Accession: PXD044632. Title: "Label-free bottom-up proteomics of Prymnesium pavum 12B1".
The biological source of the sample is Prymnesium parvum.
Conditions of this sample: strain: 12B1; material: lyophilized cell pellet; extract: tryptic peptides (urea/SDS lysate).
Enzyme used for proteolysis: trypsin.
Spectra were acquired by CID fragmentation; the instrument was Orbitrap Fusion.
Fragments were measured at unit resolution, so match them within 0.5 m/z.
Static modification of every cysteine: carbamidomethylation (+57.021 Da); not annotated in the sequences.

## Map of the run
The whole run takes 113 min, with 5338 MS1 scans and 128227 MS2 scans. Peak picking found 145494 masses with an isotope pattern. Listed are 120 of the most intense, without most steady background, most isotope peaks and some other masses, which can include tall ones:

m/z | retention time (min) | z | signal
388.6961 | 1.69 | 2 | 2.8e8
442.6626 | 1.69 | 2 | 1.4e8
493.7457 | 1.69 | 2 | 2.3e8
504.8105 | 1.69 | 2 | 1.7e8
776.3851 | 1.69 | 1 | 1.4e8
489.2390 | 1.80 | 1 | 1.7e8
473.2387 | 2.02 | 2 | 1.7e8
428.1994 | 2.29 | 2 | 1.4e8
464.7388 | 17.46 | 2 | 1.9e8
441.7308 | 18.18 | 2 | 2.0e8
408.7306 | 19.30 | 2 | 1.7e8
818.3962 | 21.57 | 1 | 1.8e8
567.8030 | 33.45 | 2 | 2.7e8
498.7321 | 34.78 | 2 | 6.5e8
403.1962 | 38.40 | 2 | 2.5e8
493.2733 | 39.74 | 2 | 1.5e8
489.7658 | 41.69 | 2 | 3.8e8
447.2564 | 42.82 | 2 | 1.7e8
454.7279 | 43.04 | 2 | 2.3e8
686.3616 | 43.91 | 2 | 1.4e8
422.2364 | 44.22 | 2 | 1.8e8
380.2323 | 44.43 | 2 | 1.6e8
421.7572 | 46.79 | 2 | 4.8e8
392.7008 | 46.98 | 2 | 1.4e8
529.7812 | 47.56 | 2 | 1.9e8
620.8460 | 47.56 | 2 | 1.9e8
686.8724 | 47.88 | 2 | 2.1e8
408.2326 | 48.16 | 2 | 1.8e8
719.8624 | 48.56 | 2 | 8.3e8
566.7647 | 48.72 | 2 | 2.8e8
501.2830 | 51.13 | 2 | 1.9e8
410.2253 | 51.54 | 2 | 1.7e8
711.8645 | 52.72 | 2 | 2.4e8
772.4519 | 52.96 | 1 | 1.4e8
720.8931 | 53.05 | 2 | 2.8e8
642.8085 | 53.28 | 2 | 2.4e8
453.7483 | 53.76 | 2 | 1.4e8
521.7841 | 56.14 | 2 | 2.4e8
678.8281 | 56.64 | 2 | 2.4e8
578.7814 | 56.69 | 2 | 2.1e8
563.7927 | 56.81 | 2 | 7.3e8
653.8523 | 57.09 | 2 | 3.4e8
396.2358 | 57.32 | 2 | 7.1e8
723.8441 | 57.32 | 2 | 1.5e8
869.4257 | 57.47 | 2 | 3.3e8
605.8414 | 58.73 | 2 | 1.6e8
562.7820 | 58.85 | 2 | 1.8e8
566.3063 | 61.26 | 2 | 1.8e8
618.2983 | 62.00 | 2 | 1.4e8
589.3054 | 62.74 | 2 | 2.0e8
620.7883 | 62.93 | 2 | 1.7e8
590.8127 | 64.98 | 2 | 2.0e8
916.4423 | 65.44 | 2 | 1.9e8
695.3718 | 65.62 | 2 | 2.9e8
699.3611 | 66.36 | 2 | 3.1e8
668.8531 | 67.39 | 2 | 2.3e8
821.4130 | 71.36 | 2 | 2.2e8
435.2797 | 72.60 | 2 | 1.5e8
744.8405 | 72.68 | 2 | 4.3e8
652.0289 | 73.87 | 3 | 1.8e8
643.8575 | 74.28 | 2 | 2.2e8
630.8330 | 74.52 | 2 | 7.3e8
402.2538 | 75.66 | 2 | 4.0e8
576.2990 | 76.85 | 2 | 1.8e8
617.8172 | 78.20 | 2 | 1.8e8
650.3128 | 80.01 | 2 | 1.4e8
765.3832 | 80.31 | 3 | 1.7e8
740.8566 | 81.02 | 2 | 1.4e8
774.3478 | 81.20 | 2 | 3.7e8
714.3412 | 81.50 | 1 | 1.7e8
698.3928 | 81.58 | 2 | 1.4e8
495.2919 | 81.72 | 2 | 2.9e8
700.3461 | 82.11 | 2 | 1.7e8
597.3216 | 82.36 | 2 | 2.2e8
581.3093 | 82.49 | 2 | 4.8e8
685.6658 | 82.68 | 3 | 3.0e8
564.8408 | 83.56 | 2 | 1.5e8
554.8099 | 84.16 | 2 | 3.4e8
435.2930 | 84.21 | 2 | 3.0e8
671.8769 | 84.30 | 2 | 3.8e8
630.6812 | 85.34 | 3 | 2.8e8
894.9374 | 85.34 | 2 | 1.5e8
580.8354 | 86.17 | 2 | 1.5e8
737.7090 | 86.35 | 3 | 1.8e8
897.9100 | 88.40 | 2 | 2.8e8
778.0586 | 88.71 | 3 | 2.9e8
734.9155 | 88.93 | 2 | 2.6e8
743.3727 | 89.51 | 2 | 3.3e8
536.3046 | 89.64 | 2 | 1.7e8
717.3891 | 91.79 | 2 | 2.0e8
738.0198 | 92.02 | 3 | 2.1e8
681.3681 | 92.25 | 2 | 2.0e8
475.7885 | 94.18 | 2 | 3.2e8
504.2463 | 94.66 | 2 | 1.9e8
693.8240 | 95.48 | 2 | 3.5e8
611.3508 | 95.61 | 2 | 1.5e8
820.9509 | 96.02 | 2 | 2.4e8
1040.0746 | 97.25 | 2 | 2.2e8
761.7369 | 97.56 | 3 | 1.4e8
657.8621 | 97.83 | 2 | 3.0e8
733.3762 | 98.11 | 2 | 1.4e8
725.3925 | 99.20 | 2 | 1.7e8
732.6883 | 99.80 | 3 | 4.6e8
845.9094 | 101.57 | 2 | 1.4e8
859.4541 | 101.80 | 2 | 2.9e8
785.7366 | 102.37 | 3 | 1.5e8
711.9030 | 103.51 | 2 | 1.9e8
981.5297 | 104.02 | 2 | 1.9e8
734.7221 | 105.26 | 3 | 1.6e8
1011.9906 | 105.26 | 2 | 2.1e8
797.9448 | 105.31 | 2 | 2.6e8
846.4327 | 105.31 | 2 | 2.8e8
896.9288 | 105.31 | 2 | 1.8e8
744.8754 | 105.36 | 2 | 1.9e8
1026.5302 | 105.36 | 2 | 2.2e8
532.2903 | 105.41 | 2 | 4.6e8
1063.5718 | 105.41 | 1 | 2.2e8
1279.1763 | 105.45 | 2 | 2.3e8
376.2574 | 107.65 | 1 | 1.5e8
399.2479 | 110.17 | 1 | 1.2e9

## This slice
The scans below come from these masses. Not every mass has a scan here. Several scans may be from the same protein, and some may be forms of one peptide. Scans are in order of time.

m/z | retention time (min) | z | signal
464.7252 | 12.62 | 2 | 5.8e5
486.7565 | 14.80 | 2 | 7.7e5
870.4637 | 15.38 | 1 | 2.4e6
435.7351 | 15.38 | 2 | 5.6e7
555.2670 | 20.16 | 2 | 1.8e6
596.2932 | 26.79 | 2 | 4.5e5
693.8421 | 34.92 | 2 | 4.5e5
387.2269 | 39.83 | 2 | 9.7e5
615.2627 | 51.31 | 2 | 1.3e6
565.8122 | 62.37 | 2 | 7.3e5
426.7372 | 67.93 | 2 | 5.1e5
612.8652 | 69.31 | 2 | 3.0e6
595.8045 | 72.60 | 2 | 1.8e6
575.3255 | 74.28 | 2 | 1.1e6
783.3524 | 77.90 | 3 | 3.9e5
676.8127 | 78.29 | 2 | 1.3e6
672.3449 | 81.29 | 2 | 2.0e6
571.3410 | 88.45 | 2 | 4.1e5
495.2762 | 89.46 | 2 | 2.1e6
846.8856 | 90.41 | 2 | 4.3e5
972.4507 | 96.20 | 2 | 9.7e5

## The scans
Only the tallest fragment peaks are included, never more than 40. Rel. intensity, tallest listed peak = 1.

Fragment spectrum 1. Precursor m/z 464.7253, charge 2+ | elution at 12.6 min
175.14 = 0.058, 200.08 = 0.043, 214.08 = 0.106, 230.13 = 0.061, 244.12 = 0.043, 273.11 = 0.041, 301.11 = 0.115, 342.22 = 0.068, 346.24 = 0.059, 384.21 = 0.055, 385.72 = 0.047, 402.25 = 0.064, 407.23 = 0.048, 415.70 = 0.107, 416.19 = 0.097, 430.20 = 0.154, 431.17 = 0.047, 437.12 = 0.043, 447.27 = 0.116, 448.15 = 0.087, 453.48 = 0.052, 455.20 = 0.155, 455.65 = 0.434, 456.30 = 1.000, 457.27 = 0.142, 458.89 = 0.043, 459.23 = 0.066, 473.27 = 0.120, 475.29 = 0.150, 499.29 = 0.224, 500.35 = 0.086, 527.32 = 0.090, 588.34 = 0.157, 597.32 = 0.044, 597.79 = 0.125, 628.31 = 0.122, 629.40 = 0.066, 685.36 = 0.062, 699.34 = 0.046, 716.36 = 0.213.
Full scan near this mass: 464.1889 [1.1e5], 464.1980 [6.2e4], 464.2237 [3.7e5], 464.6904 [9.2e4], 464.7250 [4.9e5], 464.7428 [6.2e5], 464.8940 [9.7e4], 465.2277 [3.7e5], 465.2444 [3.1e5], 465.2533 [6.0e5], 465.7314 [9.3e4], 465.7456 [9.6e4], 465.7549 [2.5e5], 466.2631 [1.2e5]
Proposed peptide: DGAGEPVQR (high)
Source protein: CCHC-type domain-containing protein (AB1Y20_022368, A0AB34JG45)
Ion assignments: {"175.14": "y1", "244.12": "b3", "273.11": "a4", "301.11": "b4", "384.21": "y3-H2O", "402.25": "y3", "407.23": "y8²⁺", "430.20": "b5", "431.17": "b5 M+1", "455.65": "precursor-H2O²⁺", "499.29": "y4", "500.35": "y4 M+1", "527.32": "b6", "628.31": "y5", "629.40": "y5 M+1", "685.36": "y6"}

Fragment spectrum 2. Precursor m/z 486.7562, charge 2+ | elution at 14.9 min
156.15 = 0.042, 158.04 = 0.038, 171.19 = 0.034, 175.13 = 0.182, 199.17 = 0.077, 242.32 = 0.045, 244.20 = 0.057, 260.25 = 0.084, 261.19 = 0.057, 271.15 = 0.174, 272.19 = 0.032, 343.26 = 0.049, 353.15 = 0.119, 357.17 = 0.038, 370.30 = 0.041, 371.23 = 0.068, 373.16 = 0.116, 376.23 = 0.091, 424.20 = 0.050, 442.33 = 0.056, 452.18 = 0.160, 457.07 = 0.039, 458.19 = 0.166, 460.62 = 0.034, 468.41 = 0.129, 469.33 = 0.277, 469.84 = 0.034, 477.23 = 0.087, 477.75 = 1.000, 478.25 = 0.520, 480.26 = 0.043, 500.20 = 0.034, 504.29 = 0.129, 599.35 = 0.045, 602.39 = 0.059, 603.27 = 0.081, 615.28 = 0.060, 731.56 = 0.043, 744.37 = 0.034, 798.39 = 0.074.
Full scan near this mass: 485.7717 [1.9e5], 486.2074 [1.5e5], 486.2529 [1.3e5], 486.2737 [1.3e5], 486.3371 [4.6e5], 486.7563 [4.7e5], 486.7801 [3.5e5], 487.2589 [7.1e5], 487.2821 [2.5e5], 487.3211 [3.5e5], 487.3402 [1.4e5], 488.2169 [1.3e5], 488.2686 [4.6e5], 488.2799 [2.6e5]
Proposed peptide: QLQVQDNK (high)
Source protein: Uncharacterized protein (AB1Y20_022679, A0AB34JJN8)
Ion assignments: {"242.32": "b2", "244.20": "y2-NH3", "261.19": "y2", "353.15": "b3-NH3", "370.30": "b3", "376.23": "y3", "469.33": "b4", "477.75": "precursor-H2O²⁺", "504.29": "y4", "603.27": "y5"}

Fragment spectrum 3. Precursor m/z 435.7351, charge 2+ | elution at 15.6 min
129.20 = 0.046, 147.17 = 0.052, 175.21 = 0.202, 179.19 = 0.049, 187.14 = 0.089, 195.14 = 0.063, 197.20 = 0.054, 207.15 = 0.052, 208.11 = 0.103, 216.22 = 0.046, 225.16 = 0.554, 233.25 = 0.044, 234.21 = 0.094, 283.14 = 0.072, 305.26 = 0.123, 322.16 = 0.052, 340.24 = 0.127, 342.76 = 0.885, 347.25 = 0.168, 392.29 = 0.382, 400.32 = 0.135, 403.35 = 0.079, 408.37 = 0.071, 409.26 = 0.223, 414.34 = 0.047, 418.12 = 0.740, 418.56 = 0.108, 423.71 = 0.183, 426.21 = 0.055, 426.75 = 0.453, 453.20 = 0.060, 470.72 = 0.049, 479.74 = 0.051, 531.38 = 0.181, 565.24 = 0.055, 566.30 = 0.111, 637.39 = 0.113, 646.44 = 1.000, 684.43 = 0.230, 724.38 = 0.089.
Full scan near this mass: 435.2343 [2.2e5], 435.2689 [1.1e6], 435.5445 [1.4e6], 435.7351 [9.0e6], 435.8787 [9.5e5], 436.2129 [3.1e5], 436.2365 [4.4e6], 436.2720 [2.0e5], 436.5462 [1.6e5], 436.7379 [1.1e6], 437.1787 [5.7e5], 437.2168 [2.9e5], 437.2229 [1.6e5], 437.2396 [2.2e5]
Proposed peptide: SHDLLASK (high)
Source protein: Helix-hairpin-helix DNA-binding motif class 1 domain-containing protein (AB1Y20_016377, A0AB34IF44)
Ion assignments: {"129.20": "y1-H2O", "147.17": "y1", "197.20": "a2", "207.15": "b2-H2O", "208.11": "b2-NH3", "216.22": "y2-H2O", "225.16": "b2", "234.21": "y2", "305.26": "y3", "322.16": "b3-H2O", "340.24": "b3", "392.29": "y7²⁺", "400.32": "y4-H2O", "426.75": "precursor-H2O²⁺", "453.20": "b4", "531.38": "y5", "566.30": "b5", "637.39": "b6", "646.44": "y6", "724.38": "b7"}

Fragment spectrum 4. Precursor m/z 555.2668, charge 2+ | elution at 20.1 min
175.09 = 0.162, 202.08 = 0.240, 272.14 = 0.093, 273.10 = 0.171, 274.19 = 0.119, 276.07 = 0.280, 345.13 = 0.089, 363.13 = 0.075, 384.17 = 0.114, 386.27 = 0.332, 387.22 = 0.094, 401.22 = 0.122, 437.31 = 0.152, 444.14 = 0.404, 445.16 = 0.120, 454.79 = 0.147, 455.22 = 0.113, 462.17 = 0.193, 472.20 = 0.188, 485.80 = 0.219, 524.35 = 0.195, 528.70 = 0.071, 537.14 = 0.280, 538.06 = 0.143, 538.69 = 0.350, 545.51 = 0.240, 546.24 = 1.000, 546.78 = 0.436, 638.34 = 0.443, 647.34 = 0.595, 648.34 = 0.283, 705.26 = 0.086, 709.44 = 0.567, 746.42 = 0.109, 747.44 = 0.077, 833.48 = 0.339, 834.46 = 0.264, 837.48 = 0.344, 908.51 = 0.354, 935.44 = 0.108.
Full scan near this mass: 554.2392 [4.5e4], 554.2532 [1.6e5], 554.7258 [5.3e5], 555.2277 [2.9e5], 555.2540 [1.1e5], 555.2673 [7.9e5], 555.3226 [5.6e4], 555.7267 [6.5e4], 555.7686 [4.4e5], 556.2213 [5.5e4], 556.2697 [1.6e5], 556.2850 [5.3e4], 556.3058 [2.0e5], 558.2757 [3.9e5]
Proposed peptide: SNAQANSYVR (high)
Source protein: CSC1/OSCA1-like cytosolic domain-containing protein (AB1Y20_003028, A0AB34JCF5)
Ion assignments: {"175.09": "y1", "202.08": "b2", "273.10": "b3", "274.19": "y2", "384.17": "b4-NH3", "401.22": "b4", "437.31": "y3", "454.79": "y8²⁺", "455.22": "b5-NH3", "472.20": "b5", "524.35": "y4", "546.24": "precursor-H2O²⁺", "638.34": "y5", "709.44": "y6", "837.48": "y7", "908.51": "y8", "935.44": "b9"}

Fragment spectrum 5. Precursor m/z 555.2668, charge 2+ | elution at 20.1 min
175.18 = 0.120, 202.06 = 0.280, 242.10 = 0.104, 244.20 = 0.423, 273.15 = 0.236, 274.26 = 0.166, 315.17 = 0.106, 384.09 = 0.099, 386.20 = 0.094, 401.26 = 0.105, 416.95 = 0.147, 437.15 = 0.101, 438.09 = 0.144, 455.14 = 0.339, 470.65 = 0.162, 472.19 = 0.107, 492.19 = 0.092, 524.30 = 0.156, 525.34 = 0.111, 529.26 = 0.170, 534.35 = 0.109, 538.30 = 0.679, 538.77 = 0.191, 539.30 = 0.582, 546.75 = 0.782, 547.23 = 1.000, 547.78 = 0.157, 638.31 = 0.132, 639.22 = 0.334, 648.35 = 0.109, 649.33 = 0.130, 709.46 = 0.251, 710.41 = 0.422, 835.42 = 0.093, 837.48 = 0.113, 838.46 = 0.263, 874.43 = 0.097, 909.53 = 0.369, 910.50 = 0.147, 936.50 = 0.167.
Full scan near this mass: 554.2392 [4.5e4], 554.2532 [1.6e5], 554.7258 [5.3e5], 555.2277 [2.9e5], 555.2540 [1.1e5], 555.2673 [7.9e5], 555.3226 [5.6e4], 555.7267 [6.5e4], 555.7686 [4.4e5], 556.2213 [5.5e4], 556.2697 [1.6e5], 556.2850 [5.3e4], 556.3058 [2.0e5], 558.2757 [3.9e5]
Same precursor as scan 4 and at about the same time. Recurring here: that scan's b4, b5, y1, y3, y4, y5, y6 and y7.
Proposed peptide: SNAQANSYVR (high)
Source protein: CSC1/OSCA1-like cytosolic domain-containing protein (AB1Y20_003028, A0AB34JCF5)
Ion assignments: {"175.18": "y1", "202.06": "b2", "273.15": "b3", "384.09": "b4-NH3", "401.26": "b4", "437.15": "y3", "455.14": "y8²⁺ or b5-NH3", "472.19": "b5", "524.30": "y4", "546.75": "precursor-H2O²⁺", "547.23": "precursor-NH3²⁺", "638.31": "y5", "709.46": "y6", "837.48": "y7"}

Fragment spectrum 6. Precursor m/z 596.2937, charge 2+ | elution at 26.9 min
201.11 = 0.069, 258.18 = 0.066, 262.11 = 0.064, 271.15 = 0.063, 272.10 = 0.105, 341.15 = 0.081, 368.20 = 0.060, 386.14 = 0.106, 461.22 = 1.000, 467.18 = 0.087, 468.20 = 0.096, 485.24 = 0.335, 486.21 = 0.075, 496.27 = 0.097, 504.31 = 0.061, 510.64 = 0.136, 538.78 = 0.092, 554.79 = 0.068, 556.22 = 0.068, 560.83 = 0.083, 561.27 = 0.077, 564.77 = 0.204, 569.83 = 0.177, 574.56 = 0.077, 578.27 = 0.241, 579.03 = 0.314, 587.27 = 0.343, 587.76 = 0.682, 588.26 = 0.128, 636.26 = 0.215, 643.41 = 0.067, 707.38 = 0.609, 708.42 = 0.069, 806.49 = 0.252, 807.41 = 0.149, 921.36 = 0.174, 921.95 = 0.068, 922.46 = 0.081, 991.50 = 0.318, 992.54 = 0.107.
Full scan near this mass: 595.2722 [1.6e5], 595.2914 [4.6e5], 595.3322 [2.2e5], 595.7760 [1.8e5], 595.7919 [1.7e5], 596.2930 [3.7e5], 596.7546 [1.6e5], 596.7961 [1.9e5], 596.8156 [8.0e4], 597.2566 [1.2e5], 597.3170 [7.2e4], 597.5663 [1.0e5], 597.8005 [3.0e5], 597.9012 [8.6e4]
Proposed peptide: AEGGAVASSSLDK (high)
Source protein: Protein kinase domain-containing protein (AB1Y20_017642, A0AB34JM73)
Ion assignments: {"201.11": "b2", "258.18": "b3", "262.11": "y2", "368.20": "b5-H2O", "386.14": "b5", "467.18": "b6-H2O", "468.20": "y10²⁺ or b6-NH3", "485.24": "b6", "486.21": "b6 M+1", "496.27": "y11²⁺", "556.22": "b7", "560.83": "y12²⁺", "587.76": "precursor-H2O²⁺", "636.26": "y6", "643.41": "b8", "707.38": "y7", "708.42": "y7 M+1", "806.49": "y8", "807.41": "y8 M+1", "991.50": "y11", "992.54": "y11 M+1"}

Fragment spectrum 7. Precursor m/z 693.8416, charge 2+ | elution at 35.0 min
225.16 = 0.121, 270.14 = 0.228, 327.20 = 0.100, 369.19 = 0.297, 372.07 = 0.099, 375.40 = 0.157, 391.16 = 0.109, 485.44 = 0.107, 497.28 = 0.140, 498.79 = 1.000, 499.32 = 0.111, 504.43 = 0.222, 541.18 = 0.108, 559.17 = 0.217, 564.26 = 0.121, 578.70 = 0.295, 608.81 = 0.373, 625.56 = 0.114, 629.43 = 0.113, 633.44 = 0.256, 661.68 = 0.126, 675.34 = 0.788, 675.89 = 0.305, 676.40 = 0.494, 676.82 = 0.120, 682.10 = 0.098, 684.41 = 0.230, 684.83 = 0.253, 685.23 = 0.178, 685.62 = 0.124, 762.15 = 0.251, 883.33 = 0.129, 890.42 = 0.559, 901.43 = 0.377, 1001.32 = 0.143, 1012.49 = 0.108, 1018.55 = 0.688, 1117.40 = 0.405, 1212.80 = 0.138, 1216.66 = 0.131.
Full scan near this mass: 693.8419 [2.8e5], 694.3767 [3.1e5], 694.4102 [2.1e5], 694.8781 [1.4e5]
Proposed peptide: AVVVQQEEEAER (high)
Source protein: EF-hand domain-containing protein (AB1Y20_006356, A0AB34J2H7)
Ion assignments: {"270.14": "b3", "369.19": "b4", "375.40": "y3", "497.28": "b5", "504.43": "y4", "608.81": "y10²⁺", "625.56": "b6", "633.44": "y5", "684.83": "precursor-H2O²⁺", "762.15": "y6", "883.33": "b8", "890.42": "y7", "1012.49": "b9", "1018.55": "y8", "1117.40": "y9", "1212.80": "b11", "1216.66": "y10"}

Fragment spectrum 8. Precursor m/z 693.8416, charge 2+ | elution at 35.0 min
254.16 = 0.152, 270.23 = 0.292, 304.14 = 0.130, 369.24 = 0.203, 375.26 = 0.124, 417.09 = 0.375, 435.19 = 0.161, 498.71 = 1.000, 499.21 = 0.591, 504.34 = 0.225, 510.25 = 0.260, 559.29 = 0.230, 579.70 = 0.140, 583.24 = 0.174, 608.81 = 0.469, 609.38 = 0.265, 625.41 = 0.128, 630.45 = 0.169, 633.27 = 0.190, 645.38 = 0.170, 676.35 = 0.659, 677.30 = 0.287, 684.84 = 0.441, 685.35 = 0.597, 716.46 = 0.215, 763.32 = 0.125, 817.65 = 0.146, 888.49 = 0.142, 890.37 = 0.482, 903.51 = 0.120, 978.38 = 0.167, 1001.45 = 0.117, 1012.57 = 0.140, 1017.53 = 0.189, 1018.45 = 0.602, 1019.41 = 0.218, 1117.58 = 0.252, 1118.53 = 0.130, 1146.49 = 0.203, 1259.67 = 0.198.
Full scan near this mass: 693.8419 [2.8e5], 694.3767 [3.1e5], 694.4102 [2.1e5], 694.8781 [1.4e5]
The same precursor as scan 7 and at about the same time. Recurring here: that scan's b9, y3, y4, y5, y7, y8, y9 and y10²⁺.
Proposed peptide: AVVVQQEEEAER (high)
Source protein: EF-hand domain-containing protein (AB1Y20_006356, A0AB34J2H7)
Ion assignments: {"270.23": "b3", "304.14": "y2", "369.24": "b4", "375.26": "y3", "504.34": "y4", "559.29": "y9²⁺", "608.81": "y10²⁺", "625.41": "b6", "633.27": "y5", "684.84": "precursor-H2O²⁺", "890.37": "y7", "1001.45": "y8-NH3", "1012.57": "b9", "1018.45": "y8", "1019.41": "y8 M+1", "1117.58": "y9", "1118.53": "y9 M+1"}

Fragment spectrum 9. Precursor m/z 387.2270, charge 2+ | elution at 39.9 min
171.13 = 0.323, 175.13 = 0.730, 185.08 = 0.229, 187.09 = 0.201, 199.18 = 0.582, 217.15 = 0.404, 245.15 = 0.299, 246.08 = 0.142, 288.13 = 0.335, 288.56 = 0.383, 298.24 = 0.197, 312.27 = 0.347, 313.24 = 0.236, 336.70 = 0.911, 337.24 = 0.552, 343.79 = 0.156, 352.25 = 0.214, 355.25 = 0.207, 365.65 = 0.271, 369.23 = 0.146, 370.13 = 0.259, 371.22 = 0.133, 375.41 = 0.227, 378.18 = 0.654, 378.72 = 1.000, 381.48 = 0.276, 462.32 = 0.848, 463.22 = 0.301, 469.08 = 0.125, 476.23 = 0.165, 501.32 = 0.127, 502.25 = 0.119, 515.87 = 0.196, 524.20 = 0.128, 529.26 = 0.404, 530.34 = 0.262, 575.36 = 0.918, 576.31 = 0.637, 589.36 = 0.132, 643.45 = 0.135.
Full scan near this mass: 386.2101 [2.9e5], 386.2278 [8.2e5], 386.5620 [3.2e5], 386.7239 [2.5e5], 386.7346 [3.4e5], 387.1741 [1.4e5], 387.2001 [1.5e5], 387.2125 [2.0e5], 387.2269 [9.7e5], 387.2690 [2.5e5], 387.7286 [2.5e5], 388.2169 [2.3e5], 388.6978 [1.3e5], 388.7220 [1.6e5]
Proposed peptide: TPLSSLR (fairly high)
Source protein: Trafficking protein particle complex subunit 8 (AB1Y20_001120, A0AB34K6S9)
Ion assignments: {"171.13": "a2", "175.13": "y1", "199.18": "b2", "288.13": "y2 or y5²⁺", "312.27": "b3", "336.70": "y6²⁺", "375.41": "y3", "378.18": "precursor-H2O²⁺", "462.32": "y4", "463.22": "y4 M+1", "575.36": "y5"}

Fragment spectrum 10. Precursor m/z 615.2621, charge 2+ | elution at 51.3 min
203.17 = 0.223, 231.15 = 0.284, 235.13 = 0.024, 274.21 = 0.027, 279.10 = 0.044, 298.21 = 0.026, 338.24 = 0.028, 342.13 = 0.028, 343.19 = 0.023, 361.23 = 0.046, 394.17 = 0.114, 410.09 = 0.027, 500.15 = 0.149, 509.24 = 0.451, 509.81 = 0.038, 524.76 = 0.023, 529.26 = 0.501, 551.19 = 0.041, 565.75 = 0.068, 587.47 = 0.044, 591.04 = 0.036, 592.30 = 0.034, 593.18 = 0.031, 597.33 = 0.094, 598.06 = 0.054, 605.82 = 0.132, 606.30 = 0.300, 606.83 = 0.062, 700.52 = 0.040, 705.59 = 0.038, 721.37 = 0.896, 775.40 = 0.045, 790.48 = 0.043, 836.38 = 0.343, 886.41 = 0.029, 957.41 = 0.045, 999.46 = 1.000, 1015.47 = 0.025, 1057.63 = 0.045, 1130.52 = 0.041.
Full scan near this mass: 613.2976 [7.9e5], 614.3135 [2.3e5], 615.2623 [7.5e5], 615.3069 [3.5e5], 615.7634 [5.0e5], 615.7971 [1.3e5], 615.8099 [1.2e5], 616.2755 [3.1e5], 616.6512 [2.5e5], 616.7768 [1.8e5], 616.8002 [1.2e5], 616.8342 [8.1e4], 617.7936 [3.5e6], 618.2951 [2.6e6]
Proposed peptide: VMYDPDGNYR (high)
Source protein: CSC1/OSCA1-like cytosolic domain-containing protein (AB1Y20_003028, A0AB34JCF5)
Ion assignments: {"203.17": "a2", "231.15": "b2", "338.24": "y2", "361.23": "y6²⁺", "394.17": "b3", "500.15": "y8²⁺", "509.24": "y4 or b4", "565.75": "y9²⁺", "605.82": "precursor-H2O²⁺", "721.37": "y6", "836.38": "y7", "999.46": "y8", "1130.52": "y9"}

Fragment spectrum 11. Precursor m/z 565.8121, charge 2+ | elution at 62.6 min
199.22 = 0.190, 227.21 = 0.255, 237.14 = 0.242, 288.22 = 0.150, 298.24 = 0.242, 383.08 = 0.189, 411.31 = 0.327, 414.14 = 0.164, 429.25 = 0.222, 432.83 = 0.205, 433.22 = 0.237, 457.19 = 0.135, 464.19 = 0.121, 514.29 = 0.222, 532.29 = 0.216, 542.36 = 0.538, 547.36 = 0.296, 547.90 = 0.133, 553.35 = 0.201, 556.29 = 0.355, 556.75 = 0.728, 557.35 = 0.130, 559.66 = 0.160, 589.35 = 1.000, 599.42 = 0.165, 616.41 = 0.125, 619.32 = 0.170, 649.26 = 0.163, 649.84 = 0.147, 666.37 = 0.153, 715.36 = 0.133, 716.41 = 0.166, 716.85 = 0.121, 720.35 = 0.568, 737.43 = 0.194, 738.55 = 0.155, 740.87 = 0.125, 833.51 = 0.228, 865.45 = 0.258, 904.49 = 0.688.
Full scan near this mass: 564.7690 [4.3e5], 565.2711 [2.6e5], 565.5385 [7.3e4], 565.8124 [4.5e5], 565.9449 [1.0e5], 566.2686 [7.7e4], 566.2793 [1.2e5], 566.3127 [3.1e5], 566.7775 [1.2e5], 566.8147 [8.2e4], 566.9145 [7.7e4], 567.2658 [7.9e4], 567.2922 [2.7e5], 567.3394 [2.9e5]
Proposed peptide: ILAIMGPSGSGK (fairly high)
Source protein: ABC transporter domain-containing protein (AB1Y20_013697, A0AB34IFU4)
Ion assignments: {"199.22": "a2", "227.21": "b2", "298.24": "b3", "411.31": "b4", "514.29": "y6-H2O or a5", "532.29": "y6", "542.36": "b5", "556.75": "precursor-H2O²⁺", "589.35": "y7", "599.42": "b6", "720.35": "y8", "833.51": "y9", "904.49": "y10"}

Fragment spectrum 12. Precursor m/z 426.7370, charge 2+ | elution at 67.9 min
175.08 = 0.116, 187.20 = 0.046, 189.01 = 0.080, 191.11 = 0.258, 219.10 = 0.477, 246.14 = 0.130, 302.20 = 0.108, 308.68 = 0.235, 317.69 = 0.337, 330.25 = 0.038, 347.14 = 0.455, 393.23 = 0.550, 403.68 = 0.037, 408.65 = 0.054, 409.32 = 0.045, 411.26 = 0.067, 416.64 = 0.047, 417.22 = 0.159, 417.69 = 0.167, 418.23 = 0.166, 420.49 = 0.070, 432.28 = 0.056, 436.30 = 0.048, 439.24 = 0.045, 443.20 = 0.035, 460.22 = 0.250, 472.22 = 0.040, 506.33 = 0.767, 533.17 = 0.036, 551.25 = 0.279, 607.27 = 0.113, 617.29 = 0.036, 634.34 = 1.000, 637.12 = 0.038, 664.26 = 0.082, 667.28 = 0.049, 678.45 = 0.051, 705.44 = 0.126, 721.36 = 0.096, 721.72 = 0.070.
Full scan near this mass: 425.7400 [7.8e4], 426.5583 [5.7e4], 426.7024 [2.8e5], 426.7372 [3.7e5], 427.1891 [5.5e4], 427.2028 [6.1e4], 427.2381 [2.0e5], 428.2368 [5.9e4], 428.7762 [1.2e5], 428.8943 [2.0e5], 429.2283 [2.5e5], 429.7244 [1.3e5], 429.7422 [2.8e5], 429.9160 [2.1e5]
Proposed peptide: FAQLFAR (high)
Source protein: Cwf19-like C-terminal domain-containing protein (AB1Y20_018549, A0AB34JS64)
Ion assignments: {"175.08": "y1", "191.11": "a2", "219.10": "b2", "246.14": "y2", "317.69": "y5²⁺", "330.25": "b3-NH3", "347.14": "b3", "393.23": "y3", "417.69": "precursor-H2O²⁺", "432.28": "a4", "443.20": "b4-NH3", "460.22": "b4", "506.33": "y4", "607.27": "b5", "617.29": "y5-NH3", "634.34": "y5", "678.45": "b6", "705.44": "y6"}

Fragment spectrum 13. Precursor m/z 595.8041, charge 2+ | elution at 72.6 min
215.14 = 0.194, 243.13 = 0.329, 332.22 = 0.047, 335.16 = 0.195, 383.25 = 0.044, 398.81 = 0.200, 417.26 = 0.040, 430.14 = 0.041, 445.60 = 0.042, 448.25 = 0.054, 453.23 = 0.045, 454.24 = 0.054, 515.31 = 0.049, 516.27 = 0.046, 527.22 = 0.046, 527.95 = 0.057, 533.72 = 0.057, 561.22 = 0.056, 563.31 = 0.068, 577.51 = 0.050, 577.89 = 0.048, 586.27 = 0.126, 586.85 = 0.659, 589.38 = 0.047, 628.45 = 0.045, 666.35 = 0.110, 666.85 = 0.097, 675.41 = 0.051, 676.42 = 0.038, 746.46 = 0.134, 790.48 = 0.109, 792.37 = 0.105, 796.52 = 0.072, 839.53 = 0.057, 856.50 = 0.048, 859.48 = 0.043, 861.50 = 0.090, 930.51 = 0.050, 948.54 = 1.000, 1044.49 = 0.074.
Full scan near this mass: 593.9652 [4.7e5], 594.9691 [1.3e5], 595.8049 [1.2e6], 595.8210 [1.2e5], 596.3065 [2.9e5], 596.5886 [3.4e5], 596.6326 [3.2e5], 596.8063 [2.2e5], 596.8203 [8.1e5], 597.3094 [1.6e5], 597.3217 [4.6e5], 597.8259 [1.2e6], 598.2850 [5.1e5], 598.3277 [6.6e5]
Proposed peptide: LESADNLIGMK (high)
Source protein: CSC1/OSCA1-like cytosolic domain-containing protein (AB1Y20_003028, A0AB34JCF5)
Ion assignments: {"215.14": "a2", "243.13": "b2", "335.16": "y3", "383.25": "b4-H2O", "448.25": "y4", "561.22": "y5", "586.85": "precursor-H2O²⁺", "675.41": "y6", "790.48": "y7", "839.53": "b8-NH3", "856.50": "b8", "861.50": "y8", "930.51": "y9-H2O", "948.54": "y9", "1044.49": "b10"}

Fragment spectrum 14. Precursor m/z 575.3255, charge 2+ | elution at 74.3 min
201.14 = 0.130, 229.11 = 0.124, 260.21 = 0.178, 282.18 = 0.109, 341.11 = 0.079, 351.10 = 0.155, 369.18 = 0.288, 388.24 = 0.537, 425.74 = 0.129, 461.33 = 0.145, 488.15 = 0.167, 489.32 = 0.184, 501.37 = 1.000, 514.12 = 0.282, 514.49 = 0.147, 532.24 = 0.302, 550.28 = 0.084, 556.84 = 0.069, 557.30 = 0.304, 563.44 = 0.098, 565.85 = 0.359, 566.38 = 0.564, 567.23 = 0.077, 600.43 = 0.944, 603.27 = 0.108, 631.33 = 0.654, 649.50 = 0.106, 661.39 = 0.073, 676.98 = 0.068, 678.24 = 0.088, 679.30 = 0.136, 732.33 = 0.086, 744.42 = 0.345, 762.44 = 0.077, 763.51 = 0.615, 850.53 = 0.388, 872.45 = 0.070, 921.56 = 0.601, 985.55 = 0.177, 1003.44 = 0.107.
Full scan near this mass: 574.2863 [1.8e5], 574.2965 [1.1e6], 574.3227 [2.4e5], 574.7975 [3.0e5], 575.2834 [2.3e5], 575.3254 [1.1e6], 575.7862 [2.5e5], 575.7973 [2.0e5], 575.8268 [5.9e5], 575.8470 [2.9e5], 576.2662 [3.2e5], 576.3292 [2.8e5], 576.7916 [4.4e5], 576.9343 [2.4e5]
Proposed peptide: EVASYVIQIK (high)
Source protein: CSC1/OSCA1-like cytosolic domain-containing protein (AB1Y20_003028, A0AB34JCF5)
Ion assignments: {"201.14": "a2", "229.11": "b2", "260.21": "y2", "282.18": "b3-H2O", "369.18": "b4-H2O", "388.24": "y3", "425.74": "y7²⁺", "461.33": "y8²⁺", "501.37": "y4", "532.24": "b5-H2O", "550.28": "b5", "566.38": "precursor-H2O²⁺", "600.43": "y5", "631.33": "b6-H2O", "744.42": "b7-H2O", "762.44": "b7", "763.51": "y6", "850.53": "y7", "872.45": "b8-H2O", "921.56": "y8", "985.55": "b9-H2O", "1003.44": "b9"}

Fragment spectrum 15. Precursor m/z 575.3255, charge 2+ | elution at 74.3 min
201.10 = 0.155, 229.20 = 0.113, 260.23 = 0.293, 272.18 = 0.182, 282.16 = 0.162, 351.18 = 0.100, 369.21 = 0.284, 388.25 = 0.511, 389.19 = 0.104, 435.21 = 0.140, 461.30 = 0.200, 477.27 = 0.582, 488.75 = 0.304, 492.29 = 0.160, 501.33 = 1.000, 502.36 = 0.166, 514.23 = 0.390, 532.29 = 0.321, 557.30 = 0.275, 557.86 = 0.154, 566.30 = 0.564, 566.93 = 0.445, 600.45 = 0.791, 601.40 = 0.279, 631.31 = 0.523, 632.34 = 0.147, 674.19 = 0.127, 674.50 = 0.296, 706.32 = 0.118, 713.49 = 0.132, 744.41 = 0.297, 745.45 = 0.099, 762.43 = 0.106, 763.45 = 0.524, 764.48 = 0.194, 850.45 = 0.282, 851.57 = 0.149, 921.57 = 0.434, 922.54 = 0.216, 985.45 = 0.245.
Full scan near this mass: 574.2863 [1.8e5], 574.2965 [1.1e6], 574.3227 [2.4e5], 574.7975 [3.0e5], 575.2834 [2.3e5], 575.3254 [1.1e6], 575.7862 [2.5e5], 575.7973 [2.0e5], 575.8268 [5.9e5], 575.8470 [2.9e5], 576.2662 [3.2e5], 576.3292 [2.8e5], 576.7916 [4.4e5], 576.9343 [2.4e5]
Same precursor as scan 14 and at about the same time. Shared peaks include scan 14's y2, y3, y4, y5, y6, y7, y8 and y8²⁺.
Proposed peptide: EVASYVIQIK (high)
Source protein: CSC1/OSCA1-like cytosolic domain-containing protein (AB1Y20_003028, A0AB34JCF5)
Ion assignments: {"201.10": "a2", "229.20": "b2", "260.23": "y2", "272.18": "a3", "282.16": "b3-H2O", "369.21": "b4-H2O", "388.25": "y3", "389.19": "y3 M+1", "461.30": "y8²⁺", "501.33": "y4", "502.36": "y4 M+1", "532.29": "b5-H2O", "566.30": "precursor-H2O²⁺", "600.45": "y5", "601.40": "y5 M+1", "631.31": "b6-H2O", "632.34": "b6-H2O M+1", "744.41": "b7-H2O", "745.45": "b7-H2O M+1", "762.43": "b7", "763.45": "y6", "764.48": "y6 M+1", "850.45": "y7", "851.57": "y7 M+1", "921.57": "y8", "922.54": "y8 M+1", "985.45": "b9-H2O"}

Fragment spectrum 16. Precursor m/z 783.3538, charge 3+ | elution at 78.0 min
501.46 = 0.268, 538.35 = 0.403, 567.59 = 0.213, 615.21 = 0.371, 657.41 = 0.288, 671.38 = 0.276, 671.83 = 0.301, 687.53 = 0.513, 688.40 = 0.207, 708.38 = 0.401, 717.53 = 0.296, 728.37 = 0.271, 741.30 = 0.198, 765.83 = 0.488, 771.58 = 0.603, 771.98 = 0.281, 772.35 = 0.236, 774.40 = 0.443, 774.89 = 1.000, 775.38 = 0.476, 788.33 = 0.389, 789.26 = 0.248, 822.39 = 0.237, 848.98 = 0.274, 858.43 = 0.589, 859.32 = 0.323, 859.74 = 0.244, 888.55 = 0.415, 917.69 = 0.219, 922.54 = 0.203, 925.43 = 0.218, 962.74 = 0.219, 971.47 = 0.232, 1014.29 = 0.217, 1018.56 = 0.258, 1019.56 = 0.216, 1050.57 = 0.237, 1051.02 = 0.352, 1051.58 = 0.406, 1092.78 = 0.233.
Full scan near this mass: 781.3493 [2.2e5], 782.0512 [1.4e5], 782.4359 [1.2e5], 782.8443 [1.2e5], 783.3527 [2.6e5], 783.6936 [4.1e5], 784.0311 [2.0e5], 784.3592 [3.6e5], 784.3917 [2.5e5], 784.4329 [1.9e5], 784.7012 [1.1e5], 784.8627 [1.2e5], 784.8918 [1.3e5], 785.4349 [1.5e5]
Proposed peptide: FTCDEGFRGPYTETGEAALAR (fairly high)
Source protein: ABC transporter domain-containing protein (AB1Y20_013697, A0AB34IFU4)
Ion assignments: {"501.46": "y5", "687.53": "y7", "688.40": "y7 M+1", "771.98": "b13-H2O²⁺", "788.33": "y8", "789.26": "y8 M+1", "822.39": "b14-H2O²⁺", "917.69": "y9", "1018.56": "y10", "1050.57": "y19²⁺"}

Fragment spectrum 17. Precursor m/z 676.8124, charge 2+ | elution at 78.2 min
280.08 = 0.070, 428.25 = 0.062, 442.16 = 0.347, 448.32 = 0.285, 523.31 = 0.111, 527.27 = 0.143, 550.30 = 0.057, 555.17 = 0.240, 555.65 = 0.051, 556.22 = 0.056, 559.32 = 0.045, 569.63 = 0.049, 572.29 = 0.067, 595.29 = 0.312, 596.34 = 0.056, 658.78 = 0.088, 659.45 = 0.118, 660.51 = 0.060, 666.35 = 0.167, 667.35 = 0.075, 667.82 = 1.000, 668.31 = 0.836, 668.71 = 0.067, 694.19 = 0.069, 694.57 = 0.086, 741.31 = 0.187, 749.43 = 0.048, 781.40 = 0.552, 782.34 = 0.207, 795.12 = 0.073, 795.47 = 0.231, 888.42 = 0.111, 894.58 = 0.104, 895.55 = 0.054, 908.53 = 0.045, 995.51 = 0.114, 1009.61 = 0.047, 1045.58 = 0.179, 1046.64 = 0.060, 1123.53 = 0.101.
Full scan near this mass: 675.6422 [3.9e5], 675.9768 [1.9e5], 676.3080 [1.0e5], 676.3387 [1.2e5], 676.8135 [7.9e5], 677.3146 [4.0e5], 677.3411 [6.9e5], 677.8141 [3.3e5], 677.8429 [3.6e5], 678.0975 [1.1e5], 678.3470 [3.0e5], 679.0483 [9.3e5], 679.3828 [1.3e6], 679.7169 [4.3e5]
Proposed peptide: QTNDIDAFCLR (high)
Source protein: CSC1/OSCA1-like cytosolic domain-containing protein (AB1Y20_003028, A0AB34JCF5)
Ion assignments: {"442.16": "b4-NH3", "448.32": "y3", "555.17": "b5-NH3", "572.29": "b5", "595.29": "y4", "596.34": "y4 M+1", "666.35": "y5", "667.35": "y5 M+1", "667.82": "precursor-H2O²⁺", "741.31": "b7-NH3", "781.40": "y6", "782.34": "y6 M+1", "888.42": "b8-NH3", "894.58": "y7", "895.55": "y7 M+1", "1009.61": "y8", "1123.53": "y9"}

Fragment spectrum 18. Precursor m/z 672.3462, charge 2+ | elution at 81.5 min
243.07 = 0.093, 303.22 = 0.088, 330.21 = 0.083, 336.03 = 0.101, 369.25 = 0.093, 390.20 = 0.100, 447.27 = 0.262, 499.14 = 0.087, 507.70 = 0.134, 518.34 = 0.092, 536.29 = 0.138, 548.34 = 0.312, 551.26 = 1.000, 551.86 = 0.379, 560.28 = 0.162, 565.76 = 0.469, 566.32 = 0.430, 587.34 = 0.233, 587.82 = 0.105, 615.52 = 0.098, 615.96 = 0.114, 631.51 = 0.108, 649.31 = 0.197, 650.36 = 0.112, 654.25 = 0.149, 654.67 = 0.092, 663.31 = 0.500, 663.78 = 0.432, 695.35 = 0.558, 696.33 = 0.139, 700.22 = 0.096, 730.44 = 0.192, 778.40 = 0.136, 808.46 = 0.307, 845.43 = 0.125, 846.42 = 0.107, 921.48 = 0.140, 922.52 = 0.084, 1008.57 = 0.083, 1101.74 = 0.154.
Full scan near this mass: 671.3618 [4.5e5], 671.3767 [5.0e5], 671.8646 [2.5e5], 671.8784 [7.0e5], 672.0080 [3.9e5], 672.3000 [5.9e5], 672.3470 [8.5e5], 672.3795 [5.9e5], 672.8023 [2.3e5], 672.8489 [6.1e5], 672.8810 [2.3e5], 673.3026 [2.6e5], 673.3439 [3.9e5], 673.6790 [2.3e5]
Proposed peptide: TTGYLLFTGSQR (high)
Source protein: HMG box domain-containing protein (AB1Y20_002792, A0AB34JAE1)
Ion assignments: {"303.22": "y2", "390.20": "y3", "447.27": "y4", "518.34": "b5-H2O", "536.29": "b5", "548.34": "y5", "649.31": "b6", "663.31": "precursor-H2O²⁺", "695.35": "y6", "696.33": "y6 M+1", "778.40": "b7-H2O", "808.46": "y7", "921.48": "y8", "922.52": "y8 M+1"}

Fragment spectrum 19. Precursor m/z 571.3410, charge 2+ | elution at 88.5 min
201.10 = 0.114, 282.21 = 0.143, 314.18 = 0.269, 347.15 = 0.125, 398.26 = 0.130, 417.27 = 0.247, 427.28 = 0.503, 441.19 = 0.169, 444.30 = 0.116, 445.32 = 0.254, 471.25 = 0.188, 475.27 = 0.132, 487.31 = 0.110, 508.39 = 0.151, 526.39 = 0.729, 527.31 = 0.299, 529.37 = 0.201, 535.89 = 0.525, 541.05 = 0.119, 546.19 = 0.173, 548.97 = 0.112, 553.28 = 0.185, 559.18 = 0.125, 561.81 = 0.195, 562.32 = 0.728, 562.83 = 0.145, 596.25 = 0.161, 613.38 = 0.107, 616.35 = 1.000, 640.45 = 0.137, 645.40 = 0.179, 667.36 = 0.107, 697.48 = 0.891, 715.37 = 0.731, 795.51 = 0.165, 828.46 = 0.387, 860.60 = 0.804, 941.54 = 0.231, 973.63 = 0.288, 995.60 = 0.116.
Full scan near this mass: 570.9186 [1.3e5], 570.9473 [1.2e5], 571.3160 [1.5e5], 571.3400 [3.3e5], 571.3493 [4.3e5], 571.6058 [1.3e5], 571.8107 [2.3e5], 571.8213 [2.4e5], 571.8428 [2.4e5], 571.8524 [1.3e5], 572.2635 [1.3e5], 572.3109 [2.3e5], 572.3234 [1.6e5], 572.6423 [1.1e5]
Proposed peptide: SLLLVSPGDLK (high)
Source protein: Protein kinase domain-containing protein (AB1Y20_017642, A0AB34JM73)
Ion assignments: {"201.10": "b2", "314.18": "b3", "427.28": "b4", "471.25": "y9²⁺", "508.39": "b5-H2O", "526.39": "b5", "527.31": "b5 M+1", "529.37": "y5", "562.32": "precursor-H2O²⁺", "613.38": "b6", "616.35": "y6", "715.37": "y7", "828.46": "y8", "941.54": "y9", "995.60": "b10"}

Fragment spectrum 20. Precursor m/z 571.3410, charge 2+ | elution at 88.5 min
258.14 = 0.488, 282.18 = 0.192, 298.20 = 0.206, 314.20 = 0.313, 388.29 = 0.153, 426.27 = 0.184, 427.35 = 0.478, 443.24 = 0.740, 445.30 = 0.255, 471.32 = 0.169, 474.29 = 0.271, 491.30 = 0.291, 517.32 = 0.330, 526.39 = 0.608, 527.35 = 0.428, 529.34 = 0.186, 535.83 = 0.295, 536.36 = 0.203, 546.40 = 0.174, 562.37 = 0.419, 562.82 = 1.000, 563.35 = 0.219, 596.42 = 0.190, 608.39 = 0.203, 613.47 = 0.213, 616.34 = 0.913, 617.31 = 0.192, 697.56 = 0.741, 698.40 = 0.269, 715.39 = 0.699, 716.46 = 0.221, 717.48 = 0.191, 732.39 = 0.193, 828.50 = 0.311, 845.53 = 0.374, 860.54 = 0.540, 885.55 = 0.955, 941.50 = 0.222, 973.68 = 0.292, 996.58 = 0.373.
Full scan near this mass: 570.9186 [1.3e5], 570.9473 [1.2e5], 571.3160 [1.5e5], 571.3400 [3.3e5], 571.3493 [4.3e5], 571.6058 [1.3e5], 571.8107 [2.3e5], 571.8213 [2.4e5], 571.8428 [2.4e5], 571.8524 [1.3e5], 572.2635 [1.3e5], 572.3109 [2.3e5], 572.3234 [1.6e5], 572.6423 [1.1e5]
Same precursor as scan 19 and at about the same time. Recurring here: scan 19's b5, b6, y5, y6, y7, y8, y9 and y9²⁺.
Proposed peptide: SLLLVSPGDLK (high)
Source protein: Protein kinase domain-containing protein (AB1Y20_017642, A0AB34JM73)
Ion assignments: {"314.20": "b3", "427.35": "b4", "471.32": "y9²⁺", "526.39": "b5", "529.34": "y5", "562.82": "precursor-H2O²⁺", "613.47": "b6", "616.34": "y6", "617.31": "y6 M+1", "715.39": "y7", "716.46": "y7 M+1", "828.50": "y8", "941.50": "y9"}

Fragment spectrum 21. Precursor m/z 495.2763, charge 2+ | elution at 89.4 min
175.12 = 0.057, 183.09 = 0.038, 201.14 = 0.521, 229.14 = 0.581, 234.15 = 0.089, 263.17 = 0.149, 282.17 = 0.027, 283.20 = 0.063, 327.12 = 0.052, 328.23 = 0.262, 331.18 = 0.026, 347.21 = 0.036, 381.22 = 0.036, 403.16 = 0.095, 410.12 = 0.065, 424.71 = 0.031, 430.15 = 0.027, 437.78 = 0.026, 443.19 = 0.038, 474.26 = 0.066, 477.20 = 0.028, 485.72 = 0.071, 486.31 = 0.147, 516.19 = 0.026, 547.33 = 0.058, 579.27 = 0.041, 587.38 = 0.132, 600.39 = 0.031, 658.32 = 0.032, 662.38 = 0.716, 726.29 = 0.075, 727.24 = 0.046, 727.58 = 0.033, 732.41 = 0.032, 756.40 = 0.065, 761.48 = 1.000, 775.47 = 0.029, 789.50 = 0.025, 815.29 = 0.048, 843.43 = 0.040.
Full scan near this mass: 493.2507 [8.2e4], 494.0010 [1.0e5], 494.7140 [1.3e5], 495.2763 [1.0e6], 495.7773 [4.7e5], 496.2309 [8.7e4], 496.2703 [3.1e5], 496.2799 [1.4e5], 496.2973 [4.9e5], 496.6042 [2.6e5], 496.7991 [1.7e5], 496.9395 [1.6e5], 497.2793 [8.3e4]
Proposed peptide: DLVDSLISK (high)
Source protein: ABC transporter domain-containing protein (AB1Y20_013697, A0AB34IFU4)
Ion assignments: {"201.14": "a2", "229.14": "b2", "234.15": "y2", "328.23": "b3", "347.21": "y3", "381.22": "y7²⁺", "437.78": "y8²⁺", "443.19": "b4", "486.31": "precursor-H2O²⁺", "547.33": "y5", "662.38": "y6", "756.40": "b7", "761.48": "y7", "843.43": "b8"}

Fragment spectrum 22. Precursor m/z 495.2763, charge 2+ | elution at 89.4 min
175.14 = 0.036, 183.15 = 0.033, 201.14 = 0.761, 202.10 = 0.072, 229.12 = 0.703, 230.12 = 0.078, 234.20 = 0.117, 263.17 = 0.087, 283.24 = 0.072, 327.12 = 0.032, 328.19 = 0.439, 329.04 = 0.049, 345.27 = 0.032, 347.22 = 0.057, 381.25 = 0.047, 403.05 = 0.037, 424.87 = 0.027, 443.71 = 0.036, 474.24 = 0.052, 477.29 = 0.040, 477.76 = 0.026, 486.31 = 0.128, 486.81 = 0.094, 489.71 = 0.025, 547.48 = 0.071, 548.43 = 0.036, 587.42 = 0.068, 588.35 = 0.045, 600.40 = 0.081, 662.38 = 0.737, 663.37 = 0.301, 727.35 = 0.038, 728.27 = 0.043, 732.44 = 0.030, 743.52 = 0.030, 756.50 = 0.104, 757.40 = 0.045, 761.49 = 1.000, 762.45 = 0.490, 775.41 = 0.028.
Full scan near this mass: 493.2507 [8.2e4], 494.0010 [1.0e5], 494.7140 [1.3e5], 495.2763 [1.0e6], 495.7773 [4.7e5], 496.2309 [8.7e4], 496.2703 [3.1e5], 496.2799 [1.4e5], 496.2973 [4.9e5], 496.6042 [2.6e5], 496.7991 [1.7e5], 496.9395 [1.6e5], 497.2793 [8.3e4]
The same precursor as scan 21 and at about the same time. Recurring here: that scan's b3, b7, y2, y3, y5, y6, y7 and y7²⁺.
Proposed peptide: DLVDSLISK (high)
Source protein: ABC transporter domain-containing protein (AB1Y20_013697, A0AB34IFU4)
Ion assignments: {"201.14": "a2", "229.12": "b2", "234.20": "y2", "328.19": "b3", "347.22": "y3", "381.25": "y7²⁺", "486.31": "precursor-H2O²⁺", "547.48": "y5", "662.38": "y6", "663.37": "y6 M+1", "743.52": "y7-H2O", "756.50": "b7", "757.40": "b7 M+1", "761.49": "y7", "762.45": "y7 M+1"}

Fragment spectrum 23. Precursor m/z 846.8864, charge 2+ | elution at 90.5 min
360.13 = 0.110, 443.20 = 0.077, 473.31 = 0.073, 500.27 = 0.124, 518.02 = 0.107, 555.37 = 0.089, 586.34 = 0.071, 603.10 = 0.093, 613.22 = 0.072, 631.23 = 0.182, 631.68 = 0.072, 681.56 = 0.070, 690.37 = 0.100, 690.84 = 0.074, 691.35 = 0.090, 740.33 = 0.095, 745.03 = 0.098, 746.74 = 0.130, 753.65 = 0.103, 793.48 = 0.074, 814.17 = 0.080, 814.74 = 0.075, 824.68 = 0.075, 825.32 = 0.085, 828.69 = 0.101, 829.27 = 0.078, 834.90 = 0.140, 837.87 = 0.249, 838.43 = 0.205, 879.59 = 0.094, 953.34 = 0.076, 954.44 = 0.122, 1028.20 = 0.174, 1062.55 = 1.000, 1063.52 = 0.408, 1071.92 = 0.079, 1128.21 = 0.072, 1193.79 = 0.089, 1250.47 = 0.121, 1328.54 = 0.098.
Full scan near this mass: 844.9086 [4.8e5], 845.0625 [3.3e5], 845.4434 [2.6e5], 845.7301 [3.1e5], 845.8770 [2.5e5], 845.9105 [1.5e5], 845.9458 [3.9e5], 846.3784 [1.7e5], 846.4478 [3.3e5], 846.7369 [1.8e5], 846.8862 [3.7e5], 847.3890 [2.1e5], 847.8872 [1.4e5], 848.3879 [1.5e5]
Proposed peptide: AEIEGMPETMMLGQR (high)
Source protein: Trafficking protein particle complex subunit 8 (AB1Y20_001120, A0AB34K6S9)
Ion assignments: {"360.13": "y3", "443.20": "b4", "473.31": "y4", "500.27": "b5", "586.34": "y5-H2O", "603.10": "a6", "613.22": "b6-H2O", "631.23": "b6", "690.37": "y12²⁺", "746.74": "y13²⁺", "829.27": "a8", "837.87": "precursor-H2O²⁺", "1062.55": "y9", "1063.52": "y9 M+1", "1193.79": "y10", "1250.47": "y11"}

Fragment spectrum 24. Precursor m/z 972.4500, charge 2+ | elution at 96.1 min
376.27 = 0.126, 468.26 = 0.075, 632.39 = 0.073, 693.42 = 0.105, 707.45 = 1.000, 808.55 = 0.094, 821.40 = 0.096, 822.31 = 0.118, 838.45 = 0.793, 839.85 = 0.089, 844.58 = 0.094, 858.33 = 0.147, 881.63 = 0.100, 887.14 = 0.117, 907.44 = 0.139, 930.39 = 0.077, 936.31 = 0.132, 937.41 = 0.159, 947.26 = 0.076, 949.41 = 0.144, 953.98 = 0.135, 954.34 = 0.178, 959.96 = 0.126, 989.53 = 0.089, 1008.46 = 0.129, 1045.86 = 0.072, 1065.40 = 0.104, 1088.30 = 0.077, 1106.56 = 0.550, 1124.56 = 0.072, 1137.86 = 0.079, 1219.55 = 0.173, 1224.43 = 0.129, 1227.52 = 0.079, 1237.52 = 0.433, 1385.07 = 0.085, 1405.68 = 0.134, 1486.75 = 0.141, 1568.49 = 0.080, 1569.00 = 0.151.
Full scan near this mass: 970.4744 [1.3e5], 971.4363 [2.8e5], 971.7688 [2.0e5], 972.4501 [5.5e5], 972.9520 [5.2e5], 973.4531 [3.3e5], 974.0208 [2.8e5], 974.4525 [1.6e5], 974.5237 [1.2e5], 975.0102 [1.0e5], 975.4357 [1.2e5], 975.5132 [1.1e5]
Proposed peptide: DITGADFSEAVMPAYTQK (high)
Source protein: Ion transport domain-containing protein (AB1Y20_014925, A0AB34JV95)
Ion assignments: {"376.27": "y3", "707.45": "y6", "821.40": "y7-NH3", "838.45": "y7", "858.33": "y16²⁺", "936.31": "b9", "937.41": "y8", "989.53": "b10-H2O", "1008.46": "y9", "1106.56": "b11", "1219.55": "b12-H2O", "1237.52": "b12", "1405.68": "b14", "1486.75": "y13"}

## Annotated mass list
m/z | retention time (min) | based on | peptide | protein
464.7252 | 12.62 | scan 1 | DGAGEPVQR | CCHC-type domain-containing protein (A0AB34JG45)
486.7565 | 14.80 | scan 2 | QLQVQDNK | Uncharacterized protein (A0AB34JJN8)
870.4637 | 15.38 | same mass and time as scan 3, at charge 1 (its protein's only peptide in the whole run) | SHDLLASK | Helix-hairpin-helix DNA-binding motif class 1 domain-containing protein (A0AB34IF44) (rests on one peptide)
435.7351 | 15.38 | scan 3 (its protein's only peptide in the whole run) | SHDLLASK | Helix-hairpin-helix DNA-binding motif class 1 domain-containing protein (A0AB34IF44) (rests on one peptide)
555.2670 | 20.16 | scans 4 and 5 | SNAQANSYVR | CSC1/OSCA1-like cytosolic domain-containing protein (A0AB34JCF5)
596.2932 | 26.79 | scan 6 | AEGGAVASSSLDK | Protein kinase domain-containing protein (A0AB34JM73)
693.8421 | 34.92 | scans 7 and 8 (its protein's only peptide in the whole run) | AVVVQQEEEAER | EF-hand domain-containing protein (A0AB34J2H7) (rests on one peptide)
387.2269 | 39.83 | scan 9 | TPLSSLR | Trafficking protein particle complex subunit 8 (A0AB34K6S9)
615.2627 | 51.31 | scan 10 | VMYDPDGNYR | CSC1/OSCA1-like cytosolic domain-containing protein (A0AB34JCF5)
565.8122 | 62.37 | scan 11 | ILAIMGPSGSGK | ABC transporter domain-containing protein (A0AB34IFU4)
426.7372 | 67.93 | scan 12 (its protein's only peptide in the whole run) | FAQLFAR | Cwf19-like C-terminal domain-containing protein (A0AB34JS64) (rests on one peptide)
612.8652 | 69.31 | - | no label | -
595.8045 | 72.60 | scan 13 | LESADNLIGMK | CSC1/OSCA1-like cytosolic domain-containing protein (A0AB34JCF5)
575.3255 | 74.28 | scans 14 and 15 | EVASYVIQIK | CSC1/OSCA1-like cytosolic domain-containing protein (A0AB34JCF5)
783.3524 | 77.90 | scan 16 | FTCDEGFRGPYTETGEAALAR | ABC transporter domain-containing protein (A0AB34IFU4)
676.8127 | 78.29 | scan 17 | QTNDIDAFCLR | CSC1/OSCA1-like cytosolic domain-containing protein (A0AB34JCF5)
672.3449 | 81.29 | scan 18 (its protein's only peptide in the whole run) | TTGYLLFTGSQR | HMG box domain-containing protein (A0AB34JAE1) (rests on one peptide)
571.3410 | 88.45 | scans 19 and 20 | SLLLVSPGDLK | Protein kinase domain-containing protein (A0AB34JM73)
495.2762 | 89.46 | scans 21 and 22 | DLVDSLISK | ABC transporter domain-containing protein (A0AB34IFU4)
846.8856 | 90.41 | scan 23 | AEIEGMPETMMLGQR | Trafficking protein particle complex subunit 8 (A0AB34K6S9)
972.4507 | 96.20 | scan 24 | DITGADFSEAVMPAYTQK | Ion transport domain-containing protein (A0AB34JV95)

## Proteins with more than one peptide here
- Scans 4, 5, 10, 13, 14, 15 and 17: 5 peptides of CSC1/OSCA1-like cytosolic domain-containing protein (AB1Y20_003028, A0AB34JCF5). These scans cover residues 52-61, 66-75, 330-339, 446-456 and 820-830 of its 866 residues.
- Scans 6, 19 and 20: 2 peptides of Protein kinase domain-containing protein (AB1Y20_017642, A0AB34JM73). These scans cover residues 343-355 and 645-655 of its 683 residues.
- Scans 9 and 23: 2 peptides of Trafficking protein particle complex subunit 8 (AB1Y20_001120, A0AB34K6S9). These scans cover residues 803-817 and 830-836 of its 1334 residues.
- Scans 11, 16, 21 and 22: 3 peptides of ABC transporter domain-containing protein (AB1Y20_013697, A0AB34IFU4). These scans cover residues 66-77, 156-164 and 568-588 of its 642 residues.